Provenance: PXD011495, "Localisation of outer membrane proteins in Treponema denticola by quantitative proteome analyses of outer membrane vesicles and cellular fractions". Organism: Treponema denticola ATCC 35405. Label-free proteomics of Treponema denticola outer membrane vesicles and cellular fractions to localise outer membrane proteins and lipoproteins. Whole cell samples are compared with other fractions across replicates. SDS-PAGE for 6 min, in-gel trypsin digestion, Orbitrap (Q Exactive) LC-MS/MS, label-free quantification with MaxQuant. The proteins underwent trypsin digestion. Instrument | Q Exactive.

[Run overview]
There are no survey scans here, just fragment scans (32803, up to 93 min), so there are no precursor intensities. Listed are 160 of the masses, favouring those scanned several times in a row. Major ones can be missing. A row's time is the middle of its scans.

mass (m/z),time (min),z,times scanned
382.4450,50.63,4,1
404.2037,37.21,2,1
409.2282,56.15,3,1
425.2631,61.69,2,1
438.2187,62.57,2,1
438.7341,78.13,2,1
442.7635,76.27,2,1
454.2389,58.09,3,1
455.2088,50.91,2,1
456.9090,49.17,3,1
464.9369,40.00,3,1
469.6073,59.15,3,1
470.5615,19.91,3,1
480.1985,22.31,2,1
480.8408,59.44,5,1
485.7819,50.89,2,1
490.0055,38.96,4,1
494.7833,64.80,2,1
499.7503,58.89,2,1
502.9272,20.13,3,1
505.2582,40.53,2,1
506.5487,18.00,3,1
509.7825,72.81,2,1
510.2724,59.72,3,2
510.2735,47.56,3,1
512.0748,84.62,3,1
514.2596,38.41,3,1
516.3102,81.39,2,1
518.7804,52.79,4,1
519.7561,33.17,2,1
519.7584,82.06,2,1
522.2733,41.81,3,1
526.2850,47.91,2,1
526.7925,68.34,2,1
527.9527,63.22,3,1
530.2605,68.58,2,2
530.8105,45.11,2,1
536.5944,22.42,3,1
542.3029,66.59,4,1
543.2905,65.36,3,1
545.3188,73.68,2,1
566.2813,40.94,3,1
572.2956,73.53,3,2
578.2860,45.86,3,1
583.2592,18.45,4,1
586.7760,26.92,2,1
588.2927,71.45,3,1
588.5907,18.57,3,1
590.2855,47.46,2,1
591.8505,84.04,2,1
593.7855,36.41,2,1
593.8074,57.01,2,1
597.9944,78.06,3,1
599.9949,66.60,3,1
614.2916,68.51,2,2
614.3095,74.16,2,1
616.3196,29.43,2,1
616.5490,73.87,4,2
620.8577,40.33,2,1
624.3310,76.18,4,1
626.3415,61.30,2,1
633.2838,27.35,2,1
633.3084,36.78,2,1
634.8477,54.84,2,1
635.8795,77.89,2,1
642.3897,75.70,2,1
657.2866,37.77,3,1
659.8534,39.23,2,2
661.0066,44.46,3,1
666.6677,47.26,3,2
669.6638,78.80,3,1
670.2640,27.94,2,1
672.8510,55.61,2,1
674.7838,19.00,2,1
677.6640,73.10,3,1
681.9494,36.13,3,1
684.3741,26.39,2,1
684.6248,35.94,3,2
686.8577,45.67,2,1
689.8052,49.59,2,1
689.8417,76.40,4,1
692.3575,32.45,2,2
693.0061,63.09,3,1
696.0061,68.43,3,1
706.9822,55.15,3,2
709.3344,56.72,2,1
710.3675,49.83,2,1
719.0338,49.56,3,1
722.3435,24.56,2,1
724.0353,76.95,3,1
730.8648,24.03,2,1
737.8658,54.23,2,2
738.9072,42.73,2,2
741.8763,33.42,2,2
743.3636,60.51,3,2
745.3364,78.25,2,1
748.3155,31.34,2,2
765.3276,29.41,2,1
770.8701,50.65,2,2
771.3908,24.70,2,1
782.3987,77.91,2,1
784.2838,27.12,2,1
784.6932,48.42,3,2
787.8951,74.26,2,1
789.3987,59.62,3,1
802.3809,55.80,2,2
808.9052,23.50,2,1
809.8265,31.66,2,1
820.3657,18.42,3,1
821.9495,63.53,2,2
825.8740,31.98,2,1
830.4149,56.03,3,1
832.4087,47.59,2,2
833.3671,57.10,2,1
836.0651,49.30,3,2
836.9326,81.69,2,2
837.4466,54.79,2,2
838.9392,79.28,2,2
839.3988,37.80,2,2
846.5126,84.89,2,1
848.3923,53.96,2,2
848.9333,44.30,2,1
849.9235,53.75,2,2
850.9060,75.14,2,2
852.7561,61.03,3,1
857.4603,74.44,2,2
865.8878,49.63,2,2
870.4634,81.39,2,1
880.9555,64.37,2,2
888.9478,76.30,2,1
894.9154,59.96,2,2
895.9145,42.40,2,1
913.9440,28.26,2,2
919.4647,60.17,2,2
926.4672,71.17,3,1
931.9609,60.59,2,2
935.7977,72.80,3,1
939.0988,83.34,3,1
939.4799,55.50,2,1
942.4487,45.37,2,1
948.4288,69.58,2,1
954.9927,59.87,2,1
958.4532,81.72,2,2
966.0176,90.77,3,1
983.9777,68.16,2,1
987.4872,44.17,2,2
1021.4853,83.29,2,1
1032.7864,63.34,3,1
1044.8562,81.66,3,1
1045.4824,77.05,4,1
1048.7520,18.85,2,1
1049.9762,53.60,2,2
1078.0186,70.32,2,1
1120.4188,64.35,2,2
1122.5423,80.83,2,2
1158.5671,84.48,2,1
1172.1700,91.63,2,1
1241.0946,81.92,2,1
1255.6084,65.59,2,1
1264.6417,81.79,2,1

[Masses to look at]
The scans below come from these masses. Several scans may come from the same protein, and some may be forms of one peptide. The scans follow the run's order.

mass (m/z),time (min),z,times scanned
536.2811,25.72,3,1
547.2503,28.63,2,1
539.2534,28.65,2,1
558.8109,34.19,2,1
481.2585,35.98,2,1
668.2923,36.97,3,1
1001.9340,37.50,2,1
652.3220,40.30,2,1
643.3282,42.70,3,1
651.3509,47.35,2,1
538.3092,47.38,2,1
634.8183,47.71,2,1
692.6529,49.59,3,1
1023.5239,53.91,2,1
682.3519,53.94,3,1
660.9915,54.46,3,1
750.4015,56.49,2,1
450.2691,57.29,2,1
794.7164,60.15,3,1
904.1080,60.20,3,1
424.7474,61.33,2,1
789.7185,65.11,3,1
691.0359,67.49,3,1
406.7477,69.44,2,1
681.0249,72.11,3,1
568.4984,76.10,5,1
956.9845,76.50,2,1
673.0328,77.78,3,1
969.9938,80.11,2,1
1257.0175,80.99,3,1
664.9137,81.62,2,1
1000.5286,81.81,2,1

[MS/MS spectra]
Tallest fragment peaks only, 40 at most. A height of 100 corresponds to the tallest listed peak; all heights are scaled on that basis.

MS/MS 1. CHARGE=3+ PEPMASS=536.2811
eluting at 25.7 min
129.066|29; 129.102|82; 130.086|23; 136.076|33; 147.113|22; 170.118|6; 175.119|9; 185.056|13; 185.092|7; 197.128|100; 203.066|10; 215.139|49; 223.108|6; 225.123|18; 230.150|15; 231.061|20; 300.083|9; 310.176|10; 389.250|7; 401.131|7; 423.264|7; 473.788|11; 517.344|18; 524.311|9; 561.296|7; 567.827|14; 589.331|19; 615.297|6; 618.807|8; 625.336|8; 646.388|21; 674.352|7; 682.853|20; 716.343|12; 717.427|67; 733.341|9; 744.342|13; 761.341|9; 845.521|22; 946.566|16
Possible sequences: {"EIDDSTTKAETIRK": 0.99}
From: C4-type zinc ribbon domain-containing protein (TDE_1347, Q73N09)
Fragment annotation:
- 129.102: y1-H2O
- 717.427: y6
- 215.139: a2
- 130.086: y1-NH3
- 147.113: y1
- 845.521: y7
- 646.388: y5
- 231.061: int(DD)
- 682.853: y12²⁺
- 517.344: y4
- 225.123: b2-H2O
- 946.566: y8
- 230.150: int(TK)
- 567.827: y10²⁺
- 185.056: int(DS-H2O)
- 473.788: y8²⁺
- 203.066: int(DS)
- 524.311: y9²⁺
- 625.336: y11²⁺
- 423.264: y7²⁺

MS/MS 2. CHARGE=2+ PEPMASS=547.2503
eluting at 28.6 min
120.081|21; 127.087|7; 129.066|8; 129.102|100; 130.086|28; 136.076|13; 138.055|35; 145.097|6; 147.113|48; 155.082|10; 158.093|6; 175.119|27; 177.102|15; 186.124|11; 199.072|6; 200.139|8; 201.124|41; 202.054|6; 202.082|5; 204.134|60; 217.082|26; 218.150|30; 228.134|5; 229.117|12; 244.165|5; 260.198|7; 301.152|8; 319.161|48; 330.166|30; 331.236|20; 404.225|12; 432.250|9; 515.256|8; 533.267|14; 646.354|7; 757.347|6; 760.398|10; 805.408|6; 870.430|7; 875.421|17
Possible sequences: {"AM(+15.99)DNIETQR": 0.90}
From: C4-type zinc ribbon domain-containing protein (TDE_1347, Q73N09)
Fragment annotation:
- 175.119: y1
- 875.421: y7
- 533.267: y4
- 404.225: y3
- 760.398: y6
- 155.082: b2-CH4SO
- 515.256: y4-H2O
- 646.354: y5
- 158.093: y1-NH3

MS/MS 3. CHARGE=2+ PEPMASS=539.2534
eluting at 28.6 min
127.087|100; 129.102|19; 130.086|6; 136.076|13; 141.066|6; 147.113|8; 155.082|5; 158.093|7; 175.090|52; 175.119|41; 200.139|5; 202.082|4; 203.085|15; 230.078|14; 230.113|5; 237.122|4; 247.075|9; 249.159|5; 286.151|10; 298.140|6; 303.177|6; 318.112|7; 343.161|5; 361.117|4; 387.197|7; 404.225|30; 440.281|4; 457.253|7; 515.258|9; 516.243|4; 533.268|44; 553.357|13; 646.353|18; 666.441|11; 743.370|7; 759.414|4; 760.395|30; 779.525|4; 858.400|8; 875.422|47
Compared with scan 2, this peptide measures about 15.99 Da lighter. Recurring here: that scan's y1, y3, y4, y5, y6 and y7.
Possible sequences: {"AMDNIETQR": 0.99}
From: C4-type zinc ribbon domain-containing protein (TDE_1347, Q73N09)
Fragment annotation:
- 175.090: a2
- 875.422: y7
- 533.268: y4
- 175.119: y1
- 404.225: y3
- 760.395: y6
- 646.353: y5
- 203.085: b2
- 230.078: int(DN)
- 286.151: y2-NH3
- 515.258: y4-H2O
- 247.075: int(MD)
- 858.400: y7-NH3
- 158.093: y1-NH3
- 318.112: b3
- 387.197: y3-NH3
- 743.370: y6-NH3
- 303.177: y2
- 230.113: int(TQ)
- 343.161: int(DNI)
- 516.243: y4-NH3
- 202.082: int(DN-CO)
- 361.117: int(MDN)

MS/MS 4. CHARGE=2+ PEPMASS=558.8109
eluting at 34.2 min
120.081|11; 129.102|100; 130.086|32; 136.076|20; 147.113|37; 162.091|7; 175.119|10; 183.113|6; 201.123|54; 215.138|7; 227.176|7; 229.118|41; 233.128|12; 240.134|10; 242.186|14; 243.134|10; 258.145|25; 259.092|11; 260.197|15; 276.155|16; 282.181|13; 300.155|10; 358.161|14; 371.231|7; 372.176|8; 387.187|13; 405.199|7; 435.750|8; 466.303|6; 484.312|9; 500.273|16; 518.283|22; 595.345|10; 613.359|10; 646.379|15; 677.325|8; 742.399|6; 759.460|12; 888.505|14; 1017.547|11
Possible sequences: {"VEELKLEEK": 0.99}
From: C4-type zinc ribbon domain-containing protein (TDE_1347, Q73N09)
Fragment annotation:
- 129.102: y1-H2O
- 201.123: a2
- 229.118: b2
- 147.113: y1
- 130.086: y1-NH3
- 258.145: y2-H2O
- 518.283: y4
- 276.155: y2
- 500.273: y4-H2O
- 646.379: y5
- 242.186: int(LK)
- 888.505: y7
- 358.161: b3
- 387.187: y3-H2O
- 759.460: y6
- 1017.547: y8
- 259.092: int(EE)
- 243.134: int(EL)
- 484.312: int(ELKL)
- 435.750: y7-H2O²⁺
- 372.176: int(EEL)
- 405.199: y3
- 215.138: int(EL-CO)
- 371.231: y6-H2O²⁺

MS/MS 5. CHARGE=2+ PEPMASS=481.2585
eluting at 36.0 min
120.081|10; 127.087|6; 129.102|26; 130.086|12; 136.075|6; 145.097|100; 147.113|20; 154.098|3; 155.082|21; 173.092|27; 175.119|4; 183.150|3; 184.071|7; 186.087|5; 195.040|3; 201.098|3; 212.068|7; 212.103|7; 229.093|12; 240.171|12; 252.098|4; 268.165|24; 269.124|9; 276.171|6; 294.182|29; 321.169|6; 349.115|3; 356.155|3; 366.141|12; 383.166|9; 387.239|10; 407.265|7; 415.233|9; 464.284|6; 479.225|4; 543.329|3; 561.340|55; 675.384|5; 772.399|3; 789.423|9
Possible sequences: {"TANNPGIFK": 0.99}
From: Lipoprotein, putative (TDE_1356, Q73N00)
Fragment annotation:
- 145.097: a2
- 561.340: y5
- 294.182: y2
- 173.092: b2
- 129.102: y1-H2O
- 268.165: int(PGI)
- 155.082: b2-H2O
- 147.113: y1
- 130.086: y1-NH3
- 229.093: int(NN)
- 120.081: Imm-F
- 383.166: b4-H2O
- 269.124: b3-H2O
- 789.423: y7
- 415.233: int(PGIF)
- 212.103: int(NP)
- 407.265: y3
- 276.171: y2-H2O
- 464.284: y4
- 186.087: int(AN)
- 675.384: y6
- 772.399: y7-NH3
- 201.098: int(NN-CO)

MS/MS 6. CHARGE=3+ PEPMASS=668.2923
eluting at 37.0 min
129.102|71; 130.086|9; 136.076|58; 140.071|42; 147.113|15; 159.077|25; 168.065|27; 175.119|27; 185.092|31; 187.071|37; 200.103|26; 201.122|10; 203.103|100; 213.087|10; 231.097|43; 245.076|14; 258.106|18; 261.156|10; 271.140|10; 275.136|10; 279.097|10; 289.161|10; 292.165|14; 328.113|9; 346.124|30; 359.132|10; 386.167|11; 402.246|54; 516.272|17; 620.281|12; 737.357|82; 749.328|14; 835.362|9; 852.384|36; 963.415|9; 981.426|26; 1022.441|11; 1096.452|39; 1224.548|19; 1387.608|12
Possible sequences: {"TEDAAQYKDEDGYDLNR": 0.99}
From: Lipoprotein, putative (TDE_1356, Q73N00)
Fragment annotation:
- 203.103: a2
- 737.357: y6
- 136.076: Imm-Y
- 402.246: y3
- 231.097: b2
- 1096.452: y9
- 187.071: int(DA)
- 852.384: y7
- 346.124: b3
- 175.119: y1
- 200.103: int(AQ)
- 981.426: y8
- 159.077: int(DA-CO)
- 1224.548: y10
- 258.106: int(DAA)
- 245.076: int(ED)
- 292.165: int(YK)
- 749.328: y12-H2O²⁺
- 1387.608: y11
- 1022.441: b9
- 386.167: int(DAAQ)
- 271.140: int(AAQ)
- 213.087: b2-H2O
- 289.161: y2
- 279.097: int(YD)
- 963.415: y8-H2O
- 328.113: b3-H2O
- 835.362: y7-NH3

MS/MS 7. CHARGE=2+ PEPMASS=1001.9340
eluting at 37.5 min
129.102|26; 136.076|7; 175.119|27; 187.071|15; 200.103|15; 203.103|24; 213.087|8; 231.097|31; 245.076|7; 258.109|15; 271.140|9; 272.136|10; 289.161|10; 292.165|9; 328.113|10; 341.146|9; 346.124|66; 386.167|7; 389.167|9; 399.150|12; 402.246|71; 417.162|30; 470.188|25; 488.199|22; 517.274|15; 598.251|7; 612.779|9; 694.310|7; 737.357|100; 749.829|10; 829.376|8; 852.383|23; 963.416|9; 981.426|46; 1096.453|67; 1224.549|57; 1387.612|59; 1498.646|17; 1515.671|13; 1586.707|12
The same neutral mass as scan 6, in a different charge state. Shared peaks include that scan's y2, y3, y6, y7, y8, y9, y10 and y11.
Possible sequences: {"TEDAAQYKDEDGYDLNR": 0.99}
From: Lipoprotein, putative (TDE_1356, Q73N00)
Fragment annotation:
- 737.357: y6
- 402.246: y3
- 1096.453: y9
- 346.124: b3
- 1387.612: y11
- 1224.549: y10
- 981.426: y8
- 231.097: b2
- 417.162: b4
- 175.119: y1
- 470.188: b5-H2O
- 203.103: a2
- 852.383: y7
- 488.199: b5
- 1498.646: y12-NH3
- 200.103: int(AQ)
- 258.109: int(DAA)
- 187.071: int(DA)
- 517.274: y4
- 1515.671: y12
- 1586.707: y13
- 399.150: b4-H2O
- 749.829: y12-NH3²⁺
- 289.161: y2
- 272.136: y2-NH3
- 328.113: b3-H2O
- 963.416: y8-H2O
- 612.779: y10²⁺
- 271.140: int(AAQ)
- 292.165: int(YK)
- 389.167: a4
- 213.087: b2-H2O
- 829.376: y14²⁺
- 694.310: y11²⁺
- 136.076: Imm-Y
- 386.167: int(DAAQ)
- 245.076: int(ED)
- 598.251: b6-H2O

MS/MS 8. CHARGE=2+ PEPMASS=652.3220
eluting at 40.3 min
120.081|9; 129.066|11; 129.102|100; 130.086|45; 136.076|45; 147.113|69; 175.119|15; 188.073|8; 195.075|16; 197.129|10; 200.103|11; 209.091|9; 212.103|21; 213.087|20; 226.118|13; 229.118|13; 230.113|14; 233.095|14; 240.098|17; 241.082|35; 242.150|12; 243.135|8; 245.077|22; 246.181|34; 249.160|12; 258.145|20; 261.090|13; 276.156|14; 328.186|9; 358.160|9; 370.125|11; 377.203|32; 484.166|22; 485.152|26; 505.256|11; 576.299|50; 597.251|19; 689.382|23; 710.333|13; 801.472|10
Possible sequences: {"QEEDLIAQTEK": 0.99}
From: C4-type zinc ribbon domain-containing protein (TDE_1347, Q73N09)
Fragment annotation:
- 129.102: y1-H2O
- 147.113: y1
- 576.299: y5
- 130.086: y1-NH3
- 241.082: b2-NH3
- 377.203: y3
- 485.152: b4-NH3
- 689.382: y6
- 484.166: b4-H2O
- 245.077: int(ED)
- 258.145: y2-H2O
- 597.251: b5-H2O
- 240.098: b2-H2O
- 230.113: a2
- 276.156: y2
- 710.333: b6-H2O
- 229.118: int(DL)
- 370.125: b3-NH3
- 200.103: int(AQ)
- 505.256: y4
- 358.160: int(EDL)

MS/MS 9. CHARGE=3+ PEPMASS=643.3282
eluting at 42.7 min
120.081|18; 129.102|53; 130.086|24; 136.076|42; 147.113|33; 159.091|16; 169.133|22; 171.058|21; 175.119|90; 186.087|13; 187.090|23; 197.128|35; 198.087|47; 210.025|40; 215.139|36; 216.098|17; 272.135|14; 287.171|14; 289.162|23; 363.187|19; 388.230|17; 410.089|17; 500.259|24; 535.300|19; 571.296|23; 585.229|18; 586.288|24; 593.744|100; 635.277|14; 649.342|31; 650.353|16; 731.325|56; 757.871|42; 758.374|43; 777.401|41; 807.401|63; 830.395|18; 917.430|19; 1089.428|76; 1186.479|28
Possible sequences: {"GSAVVGQYQTYSEQVRR": 0.85}
Fragment annotation:
- 175.119: y1
- 807.401: y13²⁺
- 198.087: b3-H2O
- 758.374: y12²⁺ M+1
- 136.076: Imm-Y
- 757.871: y12²⁺
- 216.098: b3

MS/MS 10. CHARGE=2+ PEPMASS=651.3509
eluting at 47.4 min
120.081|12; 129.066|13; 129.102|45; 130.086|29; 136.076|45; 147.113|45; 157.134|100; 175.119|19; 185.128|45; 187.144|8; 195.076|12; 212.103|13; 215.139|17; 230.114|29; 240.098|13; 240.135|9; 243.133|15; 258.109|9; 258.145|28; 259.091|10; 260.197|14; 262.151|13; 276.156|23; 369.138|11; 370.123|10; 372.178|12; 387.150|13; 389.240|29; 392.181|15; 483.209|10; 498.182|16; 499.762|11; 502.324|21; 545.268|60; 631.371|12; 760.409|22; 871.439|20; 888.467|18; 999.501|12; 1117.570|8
Possible sequences: {"ALTQQEELLEK": 0.99}
From: C4-type zinc ribbon domain-containing protein (TDE_1347, Q73N09)
Fragment annotation:
- 157.134: a2
- 185.128: b2
- 129.102: y1-H2O
- 147.113: y1
- 230.114: int(TQ)
- 130.086: y1-NH3
- 389.240: y3
- 258.145: y2-H2O
- 276.156: y2
- 760.409: y6
- 502.324: y4
- 871.439: y7-NH3
- 888.467: y7
- 215.139: int(LT)
- 243.133: int(EL)
- 212.103: int(TQ-H2O)
- 387.150: int(QEE)
- 240.098: int(QE-H2O)
- 999.501: y8-NH3
- 631.371: y5
- 372.178: int(EEL)
- 499.762: y8-H2O²⁺
- 369.138: int(QEE-H2O)
- 259.091: int(EE)
- 258.109: int(QE)
- 1117.570: y9
- 187.144: int(LT-CO)

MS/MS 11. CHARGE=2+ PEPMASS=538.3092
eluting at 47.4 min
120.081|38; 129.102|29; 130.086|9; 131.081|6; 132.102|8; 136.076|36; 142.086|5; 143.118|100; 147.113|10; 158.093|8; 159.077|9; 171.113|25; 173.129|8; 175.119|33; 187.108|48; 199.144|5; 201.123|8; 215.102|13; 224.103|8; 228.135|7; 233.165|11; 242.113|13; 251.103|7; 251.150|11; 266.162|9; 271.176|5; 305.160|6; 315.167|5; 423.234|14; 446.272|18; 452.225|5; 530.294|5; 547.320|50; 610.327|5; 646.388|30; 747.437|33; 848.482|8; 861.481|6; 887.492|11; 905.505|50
Possible sequences: {"GIGTTVTGTLR": 0.99}
From: Selenocysteine-specific translation elongation factor (selB, Q73LA2)
Fragment annotation:
- 143.118: a2
- 905.505: y9
- 547.320: y5
- 747.437: y7
- 175.119: y1
- 646.388: y6
- 171.113: b2
- 446.272: y4
- 887.492: y9-H2O
- 159.077: int(GT)
- 848.482: y8
- 173.129: int(TV-CO)
- 201.123: int(TV)
- 158.093: y1-NH3
- 228.135: b3
- 131.081: int(GT-CO)
- 530.294: y5-NH3
- 271.176: y2-NH3

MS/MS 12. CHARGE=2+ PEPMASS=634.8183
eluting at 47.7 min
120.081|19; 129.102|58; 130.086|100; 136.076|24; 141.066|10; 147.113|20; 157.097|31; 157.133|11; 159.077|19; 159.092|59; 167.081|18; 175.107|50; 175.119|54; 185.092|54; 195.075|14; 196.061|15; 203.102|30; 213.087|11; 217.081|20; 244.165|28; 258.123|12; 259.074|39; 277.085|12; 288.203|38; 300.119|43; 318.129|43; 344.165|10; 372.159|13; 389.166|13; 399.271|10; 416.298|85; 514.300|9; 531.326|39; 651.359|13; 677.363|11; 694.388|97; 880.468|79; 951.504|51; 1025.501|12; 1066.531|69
Possible sequences: {"TTDAWYDKIR": 0.99}
From: Lipoprotein, putative (TDE_1356, Q73N00)
Fragment annotation:
- 694.388: y5
- 416.298: y3
- 880.468: y6
- 1066.531: y8
- 159.092: Imm-W
- 185.092: b2-H2O
- 175.119: y1
- 951.504: y7
- 175.107: a2
- 300.119: b3-H2O
- 318.129: b3
- 531.326: y4
- 288.203: y2
- 203.102: b2
- 136.076: Imm-Y
- 217.081: int(TD)
- 389.166: b4
- 258.123: int(AW)
- 677.363: y5-NH3
- 399.271: y3-NH3
- 514.300: y4-NH3

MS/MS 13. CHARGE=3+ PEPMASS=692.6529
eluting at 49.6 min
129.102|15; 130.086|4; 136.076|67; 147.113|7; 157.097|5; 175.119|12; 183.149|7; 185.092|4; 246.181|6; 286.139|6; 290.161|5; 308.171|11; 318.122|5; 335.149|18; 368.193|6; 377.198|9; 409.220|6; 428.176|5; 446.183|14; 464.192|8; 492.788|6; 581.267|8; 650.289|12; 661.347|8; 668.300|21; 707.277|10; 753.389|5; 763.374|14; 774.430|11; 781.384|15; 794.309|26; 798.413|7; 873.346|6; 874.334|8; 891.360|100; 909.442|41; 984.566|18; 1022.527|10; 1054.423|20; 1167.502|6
Possible sequences: {"GLHTGDSLQIYPSNEEC(+57.02)R": 0.99}
From: Selenocysteine-specific translation elongation factor (selB, Q73LA2)
Fragment annotation:
- 891.360: y7
- 136.076: Imm-Y
- 909.442: b9
- 794.309: y6
- 668.300: b7
- 1054.423: y8
- 335.149: y2
- 781.384: b8
- 763.374: b8-H2O
- 446.183: y7²⁺
- 650.289: b7-H2O
- 175.119: y1
- 308.171: b3
- 707.277: y5
- 1022.527: b10
- 581.267: b6
- 874.334: y7-NH3
- 464.192: y3
- 873.346: y7-H2O
- 409.220: b4
- 1167.502: y9
- 753.389: a8
- 428.176: int(PSNE)
- 318.122: y2-NH3
- 157.097: int(PS-CO)
- 290.161: b3-H2O
- 185.092: int(PS)

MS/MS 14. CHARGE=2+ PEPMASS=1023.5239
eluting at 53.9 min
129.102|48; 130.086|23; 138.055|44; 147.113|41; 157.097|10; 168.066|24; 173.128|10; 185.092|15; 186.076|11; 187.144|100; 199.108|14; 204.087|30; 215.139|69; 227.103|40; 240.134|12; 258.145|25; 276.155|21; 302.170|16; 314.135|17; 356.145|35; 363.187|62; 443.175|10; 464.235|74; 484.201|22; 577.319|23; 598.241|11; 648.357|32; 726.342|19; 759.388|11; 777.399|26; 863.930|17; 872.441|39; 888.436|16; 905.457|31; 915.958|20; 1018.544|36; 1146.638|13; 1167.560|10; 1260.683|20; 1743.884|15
Possible sequences: {"TLSPEEQNKIQEALTSEK as its M+1 isotope": 0.99}
From: Lipoprotein, putative (TDE_1356, Q73N00)
Fragment annotation:
- 187.144: a2
- 464.235: y4
- 215.139: b2
- 363.187: y3
- 129.102: y1-H2O
- 147.113: y1
- 227.103: int(PE)
- 872.441: y15²⁺
- 1018.544: y9
- 356.145: int(PEE)
- 648.357: y6
- 905.457: y8
- 777.399: y7
- 258.145: y2-H2O
- 577.319: y5
- 130.086: y1-NH3
- 484.201: int(PEEQ)
- 276.155: y2
- 915.958: y16²⁺
- 1260.683: y11
- 726.342: int(PEEQNK)
- 863.930: y15-NH3²⁺
- 314.135: int(SPE)
- 302.170: b3
- 888.436: y8-NH3
- 185.092: int(SP)
- 1743.884: y15
- 199.108: int(PE-CO)
- 1146.638: y10
- 759.388: y13²⁺
- 443.175: int(SPEE)
- 157.097: int(SP-CO)

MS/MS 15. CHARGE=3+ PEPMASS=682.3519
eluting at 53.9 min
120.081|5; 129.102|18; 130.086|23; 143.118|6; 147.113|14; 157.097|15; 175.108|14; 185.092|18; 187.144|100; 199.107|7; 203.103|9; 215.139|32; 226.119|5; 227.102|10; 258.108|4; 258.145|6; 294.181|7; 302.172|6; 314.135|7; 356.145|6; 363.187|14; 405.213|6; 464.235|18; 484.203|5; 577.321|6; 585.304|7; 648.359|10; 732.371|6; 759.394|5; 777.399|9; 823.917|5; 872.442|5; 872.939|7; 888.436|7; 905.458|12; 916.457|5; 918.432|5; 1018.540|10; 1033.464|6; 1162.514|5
Possible sequences: {"TLSPEEQNKIQEALTSEK": 0.99}
From: Lipoprotein, putative (TDE_1356, Q73N00)
Fragment annotation:
- 187.144: a2
- 215.139: b2
- 130.086: y1-NH3
- 464.235: y4
- 185.092: int(SP)
- 129.102: y1-H2O
- 157.097: int(SP-CO)
- 363.187: y3
- 147.113: y1
- 905.458: y8
- 648.359: y6
- 227.102: int(PE)
- 1018.540: y9
- 777.399: y7
- 314.135: int(SPE)
- 888.436: y8-NH3
- 199.107: int(PE-CO)
- 872.939: y15²⁺ M+1
- 258.145: y2-H2O
- 577.321: y5
- 356.145: int(PEE)
- 302.172: b3
- 872.442: y15²⁺
- 484.203: int(PEEQ)
- 823.917: y14²⁺
- 759.394: y13²⁺
- 258.108: int(EQ)
Probable co-eluting peptide: TTEDGEFYQFK (2+, m/z 682.80): b2 203.103, y2 294.181, y4 585.304, y5 732.371, y7 918.432, y8 1033.464

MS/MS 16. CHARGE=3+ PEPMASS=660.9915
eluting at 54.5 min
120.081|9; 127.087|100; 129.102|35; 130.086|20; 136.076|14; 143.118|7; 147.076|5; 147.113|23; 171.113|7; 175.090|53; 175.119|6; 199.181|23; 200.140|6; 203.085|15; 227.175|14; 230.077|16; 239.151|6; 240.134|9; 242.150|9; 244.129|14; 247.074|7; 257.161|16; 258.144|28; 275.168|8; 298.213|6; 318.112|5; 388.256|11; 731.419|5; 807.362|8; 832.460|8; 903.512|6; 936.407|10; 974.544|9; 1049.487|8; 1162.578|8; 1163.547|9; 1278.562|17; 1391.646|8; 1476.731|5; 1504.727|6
Possible sequences: {"AMDNIETQREYEILQK": 0.90}
From: C4-type zinc ribbon domain-containing protein (TDE_1347, Q73N09)
Fragment annotation:
- 175.090: a2
- 129.102: y1-H2O
- 258.144: y2-NH3
- 147.113: y1
- 130.086: y1-NH3
- 257.161: y2-H2O
- 203.085: b2
- 136.076: Imm-Y
- 388.256: y3
- 275.168: y2
- 318.112: b3

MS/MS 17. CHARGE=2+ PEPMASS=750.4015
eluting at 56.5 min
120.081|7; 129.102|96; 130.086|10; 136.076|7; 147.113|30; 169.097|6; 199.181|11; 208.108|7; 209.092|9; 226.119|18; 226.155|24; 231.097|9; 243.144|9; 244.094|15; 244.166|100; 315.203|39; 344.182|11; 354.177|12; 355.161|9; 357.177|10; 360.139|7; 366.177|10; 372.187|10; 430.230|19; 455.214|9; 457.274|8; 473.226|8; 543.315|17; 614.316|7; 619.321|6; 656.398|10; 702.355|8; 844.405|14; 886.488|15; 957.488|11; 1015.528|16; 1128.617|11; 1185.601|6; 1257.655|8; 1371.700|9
Possible sequences: {"KNELETEILDAPK": 0.99}
From: C4-type zinc ribbon domain-containing protein (TDE_1347, Q73N09)
Fragment annotation:
- 244.166: y2
- 129.102: y1-H2O
- 315.203: y3
- 147.113: y1
- 226.155: y2-H2O
- 430.230: y4
- 226.119: b2-NH3
- 543.315: y5
- 1015.528: y9
- 244.094: int(NE)
- 886.488: y8
- 844.405: b7
- 354.177: b3-H2O
- 344.182: int(LET)
- 1128.617: y10
- 957.488: b8
- 372.187: b3
- 656.398: y6
- 130.086: y1-NH3
- 357.177: int(NEL)
- 231.097: int(ET)
- 243.144: b2
- 1371.700: y12
- 355.161: b3-NH3
- 473.226: int(ELET)
- 1257.655: y11
- 360.139: int(ETE)
- 614.316: b5
- 169.097: int(AP)
- 1185.601: b10

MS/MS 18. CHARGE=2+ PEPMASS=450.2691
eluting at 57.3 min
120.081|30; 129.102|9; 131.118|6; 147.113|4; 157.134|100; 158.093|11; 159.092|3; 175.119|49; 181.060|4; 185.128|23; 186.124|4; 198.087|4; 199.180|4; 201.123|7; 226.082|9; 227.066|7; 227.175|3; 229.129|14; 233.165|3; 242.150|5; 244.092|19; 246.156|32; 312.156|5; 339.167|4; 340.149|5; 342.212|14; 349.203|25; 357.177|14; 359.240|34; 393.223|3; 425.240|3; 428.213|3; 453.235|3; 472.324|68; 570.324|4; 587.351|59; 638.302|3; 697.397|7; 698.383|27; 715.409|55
Possible sequences: {"ALQDILAR": 0.99}
From: C4-type zinc ribbon domain-containing protein (TDE_1347, Q73N09)
Fragment annotation:
- 157.134: a2
- 472.324: y4
- 587.351: y5
- 715.409: y6
- 175.119: y1
- 359.240: y3
- 246.156: y2
- 698.383: y6-NH3
- 349.203: y6-H2O²⁺
- 185.128: b2
- 244.092: int(QD)
- 342.212: y3-NH3
- 357.177: int(LQD)
- 229.129: y2-NH3
- 158.093: y1-NH3
- 697.397: y6-H2O
- 242.150: int(LQ)
- 199.180: int(IL-CO)
- 570.324: y5-NH3
- 227.175: int(IL)
- 428.213: b4

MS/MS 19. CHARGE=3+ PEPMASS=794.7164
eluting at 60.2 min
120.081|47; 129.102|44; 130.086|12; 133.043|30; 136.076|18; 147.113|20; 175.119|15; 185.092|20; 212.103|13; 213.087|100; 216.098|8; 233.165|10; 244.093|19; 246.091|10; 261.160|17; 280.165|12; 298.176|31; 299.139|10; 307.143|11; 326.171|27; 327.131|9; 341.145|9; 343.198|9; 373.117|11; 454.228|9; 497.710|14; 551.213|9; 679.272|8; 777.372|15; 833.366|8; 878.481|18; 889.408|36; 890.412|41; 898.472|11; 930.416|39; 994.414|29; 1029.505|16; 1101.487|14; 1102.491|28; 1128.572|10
Possible sequences: {"NETQKPVTMVFLPNESSDAM(+15.99)K": 0.90}
From: Lipoprotein, putative (TDE_1356, Q73N00)
Fragment annotation:
- 120.081: Imm-F
- 129.102: y1-H2O
- 930.416: y9-CH4SO
- 298.176: int(PVT)
- 994.414: y9
- 147.113: y1
- 244.093: b2
- 1029.505: b9
- 497.710: y9²⁺
- 130.086: y1-NH3
- 280.165: int(PVT-H2O)
- 1128.572: b10
- 341.145: int(PNE)
- 327.131: b3-H2O
- 454.228: int(LPNE)
- 833.366: y8-CH4SO
- 216.098: a2

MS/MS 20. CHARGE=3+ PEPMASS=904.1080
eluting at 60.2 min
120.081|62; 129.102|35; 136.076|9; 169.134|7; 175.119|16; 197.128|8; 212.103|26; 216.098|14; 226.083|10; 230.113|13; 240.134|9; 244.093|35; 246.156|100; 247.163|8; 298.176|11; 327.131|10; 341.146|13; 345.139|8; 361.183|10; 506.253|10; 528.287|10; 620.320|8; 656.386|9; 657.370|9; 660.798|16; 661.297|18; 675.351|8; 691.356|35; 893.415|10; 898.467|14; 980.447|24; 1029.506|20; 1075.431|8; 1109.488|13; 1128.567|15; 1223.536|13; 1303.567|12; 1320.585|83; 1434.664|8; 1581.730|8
Possible sequences: {"NETQKPVTMVFLPNESSDAMKDAR as its M+2 isotope": 0.99}
From: Lipoprotein, putative (TDE_1356, Q73N00)
Fragment annotation:
- 246.156: y2
- 1320.585: y12
- 120.081: Imm-F
- 244.093: b2
- 691.356: y6
- 212.103: int(PN)
- 980.447: y9
- 1029.506: b9
- 661.297: y12²⁺ M+1
- 175.119: y1
- 660.798: y12²⁺
- 1128.567: b10
- 898.467: b8
- 216.098: a2
- 1223.536: y11
- 341.146: int(PNE)
- 230.113: int(TQ)
- 1109.488: y10
- 1303.567: y12-NH3
- 298.176: int(PVT)
- 361.183: y3
- 226.083: b2-H2O
- 528.287: int(PVTMV)
- 893.415: y8
- 327.131: b3-H2O
- 506.253: b9-H2O²⁺
- 197.128: int(PV)
- 345.139: b3
- 620.320: y5
- 675.351: int(PVTMVF)
- 169.134: int(PV-CO)

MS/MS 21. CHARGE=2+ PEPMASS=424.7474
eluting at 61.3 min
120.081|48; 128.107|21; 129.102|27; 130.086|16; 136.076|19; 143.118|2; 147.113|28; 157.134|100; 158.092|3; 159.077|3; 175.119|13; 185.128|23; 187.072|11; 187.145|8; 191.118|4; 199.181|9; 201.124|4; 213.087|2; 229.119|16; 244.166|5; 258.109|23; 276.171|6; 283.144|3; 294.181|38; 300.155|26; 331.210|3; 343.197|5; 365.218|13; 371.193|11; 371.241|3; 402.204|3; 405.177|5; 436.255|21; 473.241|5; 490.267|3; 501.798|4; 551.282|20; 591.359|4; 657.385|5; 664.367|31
Possible sequences: {"ALLDAAFK": 0.99}
From: Selenocysteine-specific translation elongation factor (selB, Q73LA2)
Fragment annotation:
- 157.134: a2
- 120.081: Imm-F
- 294.181: y2
- 664.367: y6
- 147.113: y1
- 129.102: y1-H2O
- 300.155: int(LDA)
- 258.109: int(DAA)
- 185.128: b2
- 436.255: y4
- 551.282: y5
- 229.119: int(LD)
- 130.086: y1-NH3
- 365.218: y3
- 187.072: int(DA)
- 371.193: int(LDAA)
- 276.171: y2-H2O
- 405.177: int(DAAF)
- 201.124: int(LD-CO)
- 159.077: int(DA-CO)

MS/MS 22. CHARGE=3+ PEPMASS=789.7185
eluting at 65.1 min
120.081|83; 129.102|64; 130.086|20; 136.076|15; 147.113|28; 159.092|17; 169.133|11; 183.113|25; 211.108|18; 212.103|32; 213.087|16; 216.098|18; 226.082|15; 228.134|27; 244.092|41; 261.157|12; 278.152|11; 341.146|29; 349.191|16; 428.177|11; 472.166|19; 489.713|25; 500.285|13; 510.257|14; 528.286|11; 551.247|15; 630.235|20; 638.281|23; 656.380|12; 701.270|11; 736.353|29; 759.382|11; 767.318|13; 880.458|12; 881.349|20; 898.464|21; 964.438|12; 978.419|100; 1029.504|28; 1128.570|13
Possible sequences: {"NETQKPVTMVFLPNESSDAMK as its M+1 isotope": 0.99}
From: Lipoprotein, putative (TDE_1356, Q73N00)
Fragment annotation:
- 978.419: y9
- 120.081: Imm-F
- 129.102: y1-H2O
- 244.092: b2
- 212.103: int(PN)
- 341.146: int(PNE)
- 1029.504: b9
- 147.113: y1
- 489.713: y9²⁺
- 638.281: y6
- 898.464: b8
- 630.235: int(PNESSD)
- 130.086: y1-NH3
- 216.098: a2
- 349.191: y3
- 551.247: y5
- 226.082: b2-H2O
- 767.318: y7
- 1128.570: b10
- 880.458: b8-H2O
- 528.286: int(PVTMV)
- 278.152: y2
- 428.177: int(PNES)

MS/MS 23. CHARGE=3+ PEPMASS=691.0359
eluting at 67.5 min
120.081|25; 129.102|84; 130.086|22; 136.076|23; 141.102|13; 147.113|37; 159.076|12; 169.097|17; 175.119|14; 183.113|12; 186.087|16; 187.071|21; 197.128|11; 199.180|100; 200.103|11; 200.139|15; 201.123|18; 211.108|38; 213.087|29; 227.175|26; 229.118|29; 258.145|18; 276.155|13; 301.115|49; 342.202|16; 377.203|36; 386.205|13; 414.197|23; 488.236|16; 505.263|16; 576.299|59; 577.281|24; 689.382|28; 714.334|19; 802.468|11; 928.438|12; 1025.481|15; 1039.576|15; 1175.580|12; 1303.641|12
Relative to scan 8, this peptide measures about 767.46 Da heavier. The peaks in common include scan 8's y1, y2, y3, y4, y5 and y6.
Possible sequences: {"ILDANIKQEEDLIAQTEK": 0.99}
From: C4-type zinc ribbon domain-containing protein (TDE_1347, Q73N09)
Fragment annotation:
- 199.180: a2
- 129.102: y1-H2O
- 576.299: y5
- 301.115: int(DAN)
- 147.113: y1
- 377.203: y3
- 229.118: int(LD)
- 689.382: y6
- 227.175: b2
- 414.197: int(LDAN)
- 130.086: y1-NH3
- 187.071: int(DA)
- 201.123: int(LD-CO)
- 258.145: y2-H2O
- 342.202: b3
- 505.263: y4
- 488.236: y4-NH3
- 186.087: int(AN)
- 276.155: y2
- 386.205: int(KQE)
- 159.076: int(DA-CO)
- 1303.641: y11
- 1175.580: y10
- 802.468: y7
- 200.103: int(AQ)

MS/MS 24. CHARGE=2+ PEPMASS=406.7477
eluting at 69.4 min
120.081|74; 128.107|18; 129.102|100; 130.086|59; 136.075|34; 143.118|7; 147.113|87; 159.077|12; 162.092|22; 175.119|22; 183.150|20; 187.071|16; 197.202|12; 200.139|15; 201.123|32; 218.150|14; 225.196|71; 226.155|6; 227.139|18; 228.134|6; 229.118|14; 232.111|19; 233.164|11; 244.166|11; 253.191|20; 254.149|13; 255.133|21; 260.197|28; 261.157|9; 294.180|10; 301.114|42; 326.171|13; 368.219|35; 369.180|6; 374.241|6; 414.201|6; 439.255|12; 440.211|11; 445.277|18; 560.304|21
Possible sequences: {"(+26.02)-ILDANIK": 0.90}
From: C4-type zinc ribbon domain-containing protein (TDE_1347, Q73N09)
Fragment annotation:
- 129.102: y1-H2O
- 147.113: y1
- 225.196: a2
- 130.086: y1-NH3
- 301.114: int(DAN)
- 368.219: b3
- 260.197: y2
- 560.304: y5
- 253.191: b2
- 445.277: y4
- 439.255: b4
- 374.241: y3
- 414.201: int(LDAN)

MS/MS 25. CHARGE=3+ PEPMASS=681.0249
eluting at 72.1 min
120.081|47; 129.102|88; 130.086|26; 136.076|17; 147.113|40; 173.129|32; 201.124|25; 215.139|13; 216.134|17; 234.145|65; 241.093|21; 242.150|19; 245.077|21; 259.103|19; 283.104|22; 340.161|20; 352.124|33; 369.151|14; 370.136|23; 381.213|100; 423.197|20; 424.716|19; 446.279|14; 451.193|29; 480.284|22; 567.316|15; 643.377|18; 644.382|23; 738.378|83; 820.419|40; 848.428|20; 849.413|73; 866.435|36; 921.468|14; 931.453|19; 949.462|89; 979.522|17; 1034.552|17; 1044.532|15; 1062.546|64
Possible sequences: {"KFGLTGTDELIQGNSVFSK": 0.99}
From: Lipoprotein, putative (TDE_1356, Q73N00)
Fragment annotation:
- 381.213: y3
- 949.462: b9
- 129.102: y1-H2O
- 738.378: y7
- 849.413: y8-NH3
- 234.145: y2
- 1062.546: b10
- 120.081: Imm-F
- 147.113: y1
- 820.419: b8
- 866.435: y8
- 130.086: y1-NH3
- 480.284: y4
- 241.093: int(GNS-H2O)
- 245.077: int(DE)
- 848.428: y8-H2O
- 259.103: int(GNS)
- 242.150: int(IQ)
- 931.453: b9-H2O
- 424.716: y8-H2O²⁺
- 1034.552: a10
- 216.134: y2-H2O
- 979.522: y9
- 1044.532: b10-H2O
- 567.316: y5
- 921.468: a9
- 446.279: b4
- 215.139: int(LT)

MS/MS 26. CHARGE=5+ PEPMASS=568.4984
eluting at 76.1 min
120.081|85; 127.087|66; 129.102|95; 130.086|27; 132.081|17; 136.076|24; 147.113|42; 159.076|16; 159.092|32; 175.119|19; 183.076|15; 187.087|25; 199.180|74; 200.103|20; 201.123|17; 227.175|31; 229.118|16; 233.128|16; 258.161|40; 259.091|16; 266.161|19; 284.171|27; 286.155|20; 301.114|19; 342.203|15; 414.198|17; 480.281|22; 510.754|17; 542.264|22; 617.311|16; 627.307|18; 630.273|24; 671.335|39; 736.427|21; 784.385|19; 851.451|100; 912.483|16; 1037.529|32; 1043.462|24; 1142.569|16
Possible sequences: {"ILDANIKQEEDLIAQTEKELEEHK as its M+2 isotope": 0.90}
From: C4-type zinc ribbon domain-containing protein (TDE_1347, Q73N09)
Fragment annotation:
- 129.102: y1-H2O
- 199.180: a2
- 147.113: y1
- 671.335: y11²⁺
- 227.175: b2
- 130.086: y1-NH3
- 284.171: y2
- 301.114: int(DAN)
- 266.161: y2-H2O
- 784.385: y6
- 627.307: y10-NH3²⁺
- 414.198: int(LDAN)
- 1142.569: y9
- 912.483: y7
- 342.203: b3

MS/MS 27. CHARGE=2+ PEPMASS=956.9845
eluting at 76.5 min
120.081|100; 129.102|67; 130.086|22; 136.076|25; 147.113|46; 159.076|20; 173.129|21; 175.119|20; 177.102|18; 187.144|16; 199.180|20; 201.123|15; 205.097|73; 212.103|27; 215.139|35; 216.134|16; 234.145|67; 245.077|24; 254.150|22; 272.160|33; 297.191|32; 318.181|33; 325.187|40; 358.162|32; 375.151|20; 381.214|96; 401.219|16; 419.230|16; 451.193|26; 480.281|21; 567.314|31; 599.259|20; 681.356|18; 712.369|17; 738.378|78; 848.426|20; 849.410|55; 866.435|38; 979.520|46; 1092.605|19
Relative to scan 25, this peptide measures about 128.10 Da lighter. The peaks in common include that scan's y1, y2, y3, y4, y5, y7, y8 and y9. Moved by the same mass: that scan's b4 to 318.181 (b3 here).
Possible sequences: {"FGLTGTDELIQGNSVFSK": 0.99}
From: Lipoprotein, putative (TDE_1356, Q73N00)
Fragment annotation:
- 120.081: Imm-F
- 381.214: y3
- 738.378: y7
- 205.097: b2
- 129.102: y1-H2O
- 234.145: y2
- 849.410: y8-NH3
- 979.520: y9
- 147.113: y1
- 866.435: y8
- 215.139: int(LT)
- 318.181: b3
- 272.160: int(GLT)
- 358.162: int(DEL)
- 567.314: y5
- 245.077: int(DE)
- 130.086: y1-NH3
- 254.150: int(GLT-H2O)
- 480.281: y4
- 375.151: int(TGTD)
- 159.076: int(TG)
- 848.426: y8-H2O
- 1092.605: y10
- 681.356: y6
- 177.102: a2
- 187.144: int(LT-CO)
- 401.219: b4-H2O
- 419.230: b4
- 216.134: y2-H2O

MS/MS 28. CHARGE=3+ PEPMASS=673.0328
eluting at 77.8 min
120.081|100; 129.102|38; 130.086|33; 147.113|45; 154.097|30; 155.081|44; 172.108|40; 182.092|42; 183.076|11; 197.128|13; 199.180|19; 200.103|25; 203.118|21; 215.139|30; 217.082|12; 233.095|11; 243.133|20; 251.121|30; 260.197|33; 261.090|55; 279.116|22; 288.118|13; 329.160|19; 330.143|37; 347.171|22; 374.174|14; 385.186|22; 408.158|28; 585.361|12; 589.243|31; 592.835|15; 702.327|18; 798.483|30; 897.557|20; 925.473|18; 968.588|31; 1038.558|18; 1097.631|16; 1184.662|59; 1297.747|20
Possible sequences: {"QAFMEIISEAVGRPVEIK": 0.99}
From: Lipoprotein, putative (TDE_1356, Q73N00)
Fragment annotation:
- 120.081: Imm-F
- 1184.662: y11
- 261.090: int(ME)
- 147.113: y1
- 182.092: b2-H2O
- 172.108: a2
- 129.102: y1-H2O
- 330.143: b3-NH3
- 260.197: y2
- 130.086: y1-NH3
- 589.243: b5-H2O
- 968.588: y9
- 251.121: int(FM-CO)
- 798.483: y7
- 215.139: int(EI-CO)
- 408.158: int(FME)
- 200.103: b2
- 347.171: b3
- 279.116: int(FM)
- 1297.747: y12
- 243.133: int(EI)
- 897.557: y8
- 329.160: b3-H2O
- 702.327: b6-H2O
- 1097.631: y10
- 592.835: y11²⁺
- 374.174: int(MEI)
- 288.118: int(SEA)
- 197.128: int(PV)
- 217.082: int(SE)
- 585.361: y5
- 183.076: b2-NH3
- 233.095: int(ME-CO)

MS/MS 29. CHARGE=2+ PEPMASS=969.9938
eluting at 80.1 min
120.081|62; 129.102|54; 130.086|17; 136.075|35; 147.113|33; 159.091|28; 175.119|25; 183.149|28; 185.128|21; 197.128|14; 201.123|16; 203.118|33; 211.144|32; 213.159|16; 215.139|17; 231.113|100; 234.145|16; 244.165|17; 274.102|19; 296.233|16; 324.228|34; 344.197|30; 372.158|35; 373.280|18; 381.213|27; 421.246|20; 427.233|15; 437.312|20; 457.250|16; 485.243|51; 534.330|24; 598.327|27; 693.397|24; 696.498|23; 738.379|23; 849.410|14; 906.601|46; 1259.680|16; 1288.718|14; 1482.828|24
Possible sequences: {"(+26.02)-FGLTGTDELIQGNSVFSK": 0.40}
From: Lipoprotein, putative (TDE_1356, Q73N00), if the peptide is right
Fragment annotation:
- 231.113: b2
- 120.081: Imm-F
- 129.102: y1-H2O
- 203.118: a2
- 147.113: y1
- 344.197: b3
- 381.213: y3
- 738.379: y7
- 274.102: int(GTD)
- 130.086: y1-NH3
- 234.145: y2
- 427.233: b4-H2O
- 849.410: y8-NH3

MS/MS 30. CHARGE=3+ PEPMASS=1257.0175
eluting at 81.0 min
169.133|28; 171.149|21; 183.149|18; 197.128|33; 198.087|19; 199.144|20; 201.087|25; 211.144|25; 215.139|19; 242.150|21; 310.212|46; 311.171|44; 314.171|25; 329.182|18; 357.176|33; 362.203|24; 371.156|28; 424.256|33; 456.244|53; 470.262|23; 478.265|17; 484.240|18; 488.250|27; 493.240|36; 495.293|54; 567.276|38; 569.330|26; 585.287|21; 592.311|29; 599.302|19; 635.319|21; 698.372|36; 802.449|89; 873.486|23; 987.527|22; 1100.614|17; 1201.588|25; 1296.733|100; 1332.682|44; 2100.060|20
Possible sequences: {"VVEGAIEPFDKFPGSEITIIQSIPVLNAPIVMNTK as its M+2 isotope": 0.90}
From: Lipoprotein, putative (TDE_1356, Q73N00)
Fragment annotation:
- 1296.733: y12
- 802.449: y7
- 495.293: int(PVLNA)
- 456.244: b5
- 310.212: int(IPV)
- 311.171: int(IQS-H2O)
- 1332.682: b12
- 493.240: y4
- 698.372: b7
- 424.256: int(PVLN)
- 197.128: int(PV)
- 357.176: int(VEGA)
- 592.311: y5
- 371.156: int(PGSE)
- 169.133: int(PV-CO)
- 488.250: int(PFDK)
- 569.330: b6
- 314.171: int(AIE)
- 211.144: int(IP)
- 362.203: y3
- 873.486: y8
- 987.527: y9
- 171.149: a2
- 635.319: int(PFDKF)
- 242.150: int(IQ)
- 585.287: int(PGSEIT)
- 199.144: b2
- 215.139: int(IT)
- 183.149: int(IP-CO)
- 484.240: int(PGSEI)
- 329.182: int(IQS)
- 1100.614: y10

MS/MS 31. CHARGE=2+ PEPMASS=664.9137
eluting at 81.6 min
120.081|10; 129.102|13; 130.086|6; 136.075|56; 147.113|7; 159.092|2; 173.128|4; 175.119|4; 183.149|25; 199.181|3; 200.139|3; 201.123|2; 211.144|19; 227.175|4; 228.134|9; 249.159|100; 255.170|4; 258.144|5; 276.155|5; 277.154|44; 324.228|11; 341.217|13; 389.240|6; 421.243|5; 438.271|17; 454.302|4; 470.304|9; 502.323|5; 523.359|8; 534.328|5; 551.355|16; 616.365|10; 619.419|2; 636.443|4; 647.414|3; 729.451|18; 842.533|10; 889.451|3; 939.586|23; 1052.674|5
Possible sequences: {"YILPILNLLEK": 0.99}
From: Selenocysteine-specific translation elongation factor (selB, Q73LA2)
Fragment annotation:
- 249.159: a2
- 136.075: Imm-Y
- 277.154: b2
- 183.149: int(LP-CO)
- 939.586: y8
- 211.144: int(LP)
- 729.451: y6
- 438.271: int(PILN)
- 551.355: int(PILNL)
- 341.217: int(ILN)
- 129.102: y1-H2O
- 324.228: int(ILP)
- 842.533: y7
- 616.365: y5
- 228.134: int(LN)
- 147.113: y1
- 130.086: y1-NH3
- 389.240: y3
- 502.323: y4
- 258.144: y2-H2O
- 1052.674: y9
- 276.155: y2
- 227.175: int(IL)
- 454.302: int(ILNL)
- 200.139: int(LN-CO)
- 199.181: int(IL-CO)

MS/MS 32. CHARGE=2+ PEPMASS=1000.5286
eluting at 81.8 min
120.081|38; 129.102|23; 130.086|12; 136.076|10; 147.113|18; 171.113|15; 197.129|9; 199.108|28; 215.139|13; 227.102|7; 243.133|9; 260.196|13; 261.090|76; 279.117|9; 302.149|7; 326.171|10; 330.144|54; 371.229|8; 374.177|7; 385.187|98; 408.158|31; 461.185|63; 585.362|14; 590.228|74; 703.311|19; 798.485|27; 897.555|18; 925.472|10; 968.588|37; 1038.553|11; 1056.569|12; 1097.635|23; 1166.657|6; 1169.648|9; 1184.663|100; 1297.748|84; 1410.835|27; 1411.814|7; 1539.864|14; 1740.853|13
Compared with scan 28, this peptide measures about 17.03 Da lighter. The peaks in common include that scan's y2, y5, y7, y8, y9, y10, y11 and y12. Shifted by that mass: scan 28's b3 to 330.144.
Possible sequences: {"(-17.03)-QAFMEIISEAVGRPVEIK": 0.99}
From: Lipoprotein, putative (TDE_1356, Q73N00)
Fragment annotation:
- 1184.663: y11
- 1297.748: y12
- 261.090: int(ME)
- 590.228: b5
- 461.185: b4
- 330.144: b3
- 120.081: Imm-F
- 968.588: y9
- 408.158: int(FME)
- 1410.835: y13
- 798.485: y7
- 1097.635: y10
- 129.102: y1-H2O
- 703.311: b6
- 147.113: y1
- 897.555: y8
- 171.113: int(AV)
- 1539.864: y14
- 585.362: y5
- 260.196: y2
- 215.139: int(EI-CO)
- 1740.853: b16
- 130.086: y1-NH3
- 326.171: int(PVE)
- 243.133: int(EI)
- 197.129: int(PV)
- 279.117: int(FM)
- 371.229: y3-H2O
- 302.149: a3
- 374.177: int(MEI)
- 1166.657: y11-H2O

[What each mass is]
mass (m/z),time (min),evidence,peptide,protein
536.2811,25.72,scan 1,EIDDSTTKAETIRK,C4-type zinc ribbon domain-containing protein (Q73N09)
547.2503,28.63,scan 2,AM(+15.99)DNIETQR,C4-type zinc ribbon domain-containing protein (Q73N09)
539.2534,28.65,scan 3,AMDNIETQR,C4-type zinc ribbon domain-containing protein (Q73N09)
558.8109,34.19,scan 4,VEELKLEEK,C4-type zinc ribbon domain-containing protein (Q73N09)
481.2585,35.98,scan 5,TANNPGIFK,"Lipoprotein, putative (Q73N00)"
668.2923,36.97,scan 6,TEDAAQYKDEDGYDLNR,"Lipoprotein, putative (Q73N00)"
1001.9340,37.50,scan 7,TEDAAQYKDEDGYDLNR,"Lipoprotein, putative (Q73N00)"
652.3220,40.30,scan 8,QEEDLIAQTEK,C4-type zinc ribbon domain-containing protein (Q73N09)
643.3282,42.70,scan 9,GSAVVGQYQTYSEQVRR,-
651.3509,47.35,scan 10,ALTQQEELLEK,C4-type zinc ribbon domain-containing protein (Q73N09)
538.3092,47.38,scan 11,GIGTTVTGTLR,selB
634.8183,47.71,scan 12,TTDAWYDKIR,"Lipoprotein, putative (Q73N00)"
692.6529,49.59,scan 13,GLHTGDSLQIYPSNEEC(+57.02)R,selB
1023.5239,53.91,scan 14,TLSPEEQNKIQEALTSEK as its M+1 isotope,"Lipoprotein, putative (Q73N00)"
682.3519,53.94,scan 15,TLSPEEQNKIQEALTSEK,"Lipoprotein, putative (Q73N00)"
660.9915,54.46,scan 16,AMDNIETQREYEILQK,C4-type zinc ribbon domain-containing protein (Q73N09)
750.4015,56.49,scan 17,KNELETEILDAPK,C4-type zinc ribbon domain-containing protein (Q73N09)
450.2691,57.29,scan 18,ALQDILAR,C4-type zinc ribbon domain-containing protein (Q73N09)
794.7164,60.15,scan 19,NETQKPVTMVFLPNESSDAM(+15.99)K,"Lipoprotein, putative (Q73N00)"
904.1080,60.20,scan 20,NETQKPVTMVFLPNESSDAMKDAR as its M+2 isotope,"Lipoprotein, putative (Q73N00)"
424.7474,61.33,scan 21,ALLDAAFK,selB
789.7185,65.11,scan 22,NETQKPVTMVFLPNESSDAMK as its M+1 isotope,"Lipoprotein, putative (Q73N00)"
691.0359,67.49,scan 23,ILDANIKQEEDLIAQTEK,C4-type zinc ribbon domain-containing protein (Q73N09)
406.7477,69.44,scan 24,(+26.02)-ILDANIK,C4-type zinc ribbon domain-containing protein (Q73N09)
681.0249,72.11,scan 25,KFGLTGTDELIQGNSVFSK,"Lipoprotein, putative (Q73N00)"
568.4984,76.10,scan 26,ILDANIKQEEDLIAQTEKELEEHK as its M+2 isotope,C4-type zinc ribbon domain-containing protein (Q73N09)
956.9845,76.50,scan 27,FGLTGTDELIQGNSVFSK,"Lipoprotein, putative (Q73N00)"
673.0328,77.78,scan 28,QAFMEIISEAVGRPVEIK,"Lipoprotein, putative (Q73N00)"
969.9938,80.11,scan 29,(+26.02)-FGLTGTDELIQGNSVFSK (only a guess),"Lipoprotein, putative (Q73N00), if the peptide is right"
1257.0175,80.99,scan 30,VVEGAIEPFDKFPGSEITIIQSIPVLNAPIVMNTK as its M+2 isotope,"Lipoprotein, putative (Q73N00)"
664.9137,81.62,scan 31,YILPILNLLEK,selB
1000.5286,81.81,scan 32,(-17.03)-QAFMEIISEAVGRPVEIK,"Lipoprotein, putative (Q73N00)"

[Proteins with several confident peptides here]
- Scans 1, 2, 3, 4, 8, 10, 16, 17, 18, 23, 24 and 26: 11 peptides of C4-type zinc ribbon domain-containing protein (TDE_1347, Q73N09). These scans cover residues 11-42, 81-110, 121-144 and 158-166 of its 275 residues.
- Scans 5, 6, 7, 12, 14, 15, 19, 20, 22, 25, 27, 28, 30 and 32: 10 peptides of Lipoprotein, putative (TDE_1356, Q73N00). These scans cover residues 21-62, 125-141, 168-186, 235-296 and 318-327 of its 331 residues. Scan 29 may belong here too.
- Scans 11, 13, 21 and 31: 4 peptides of Selenocysteine-specific translation elongation factor (selB, Q73LA2). These scans cover residues 190-200, 203-220, 484-491 and 566-576 of its 590 residues.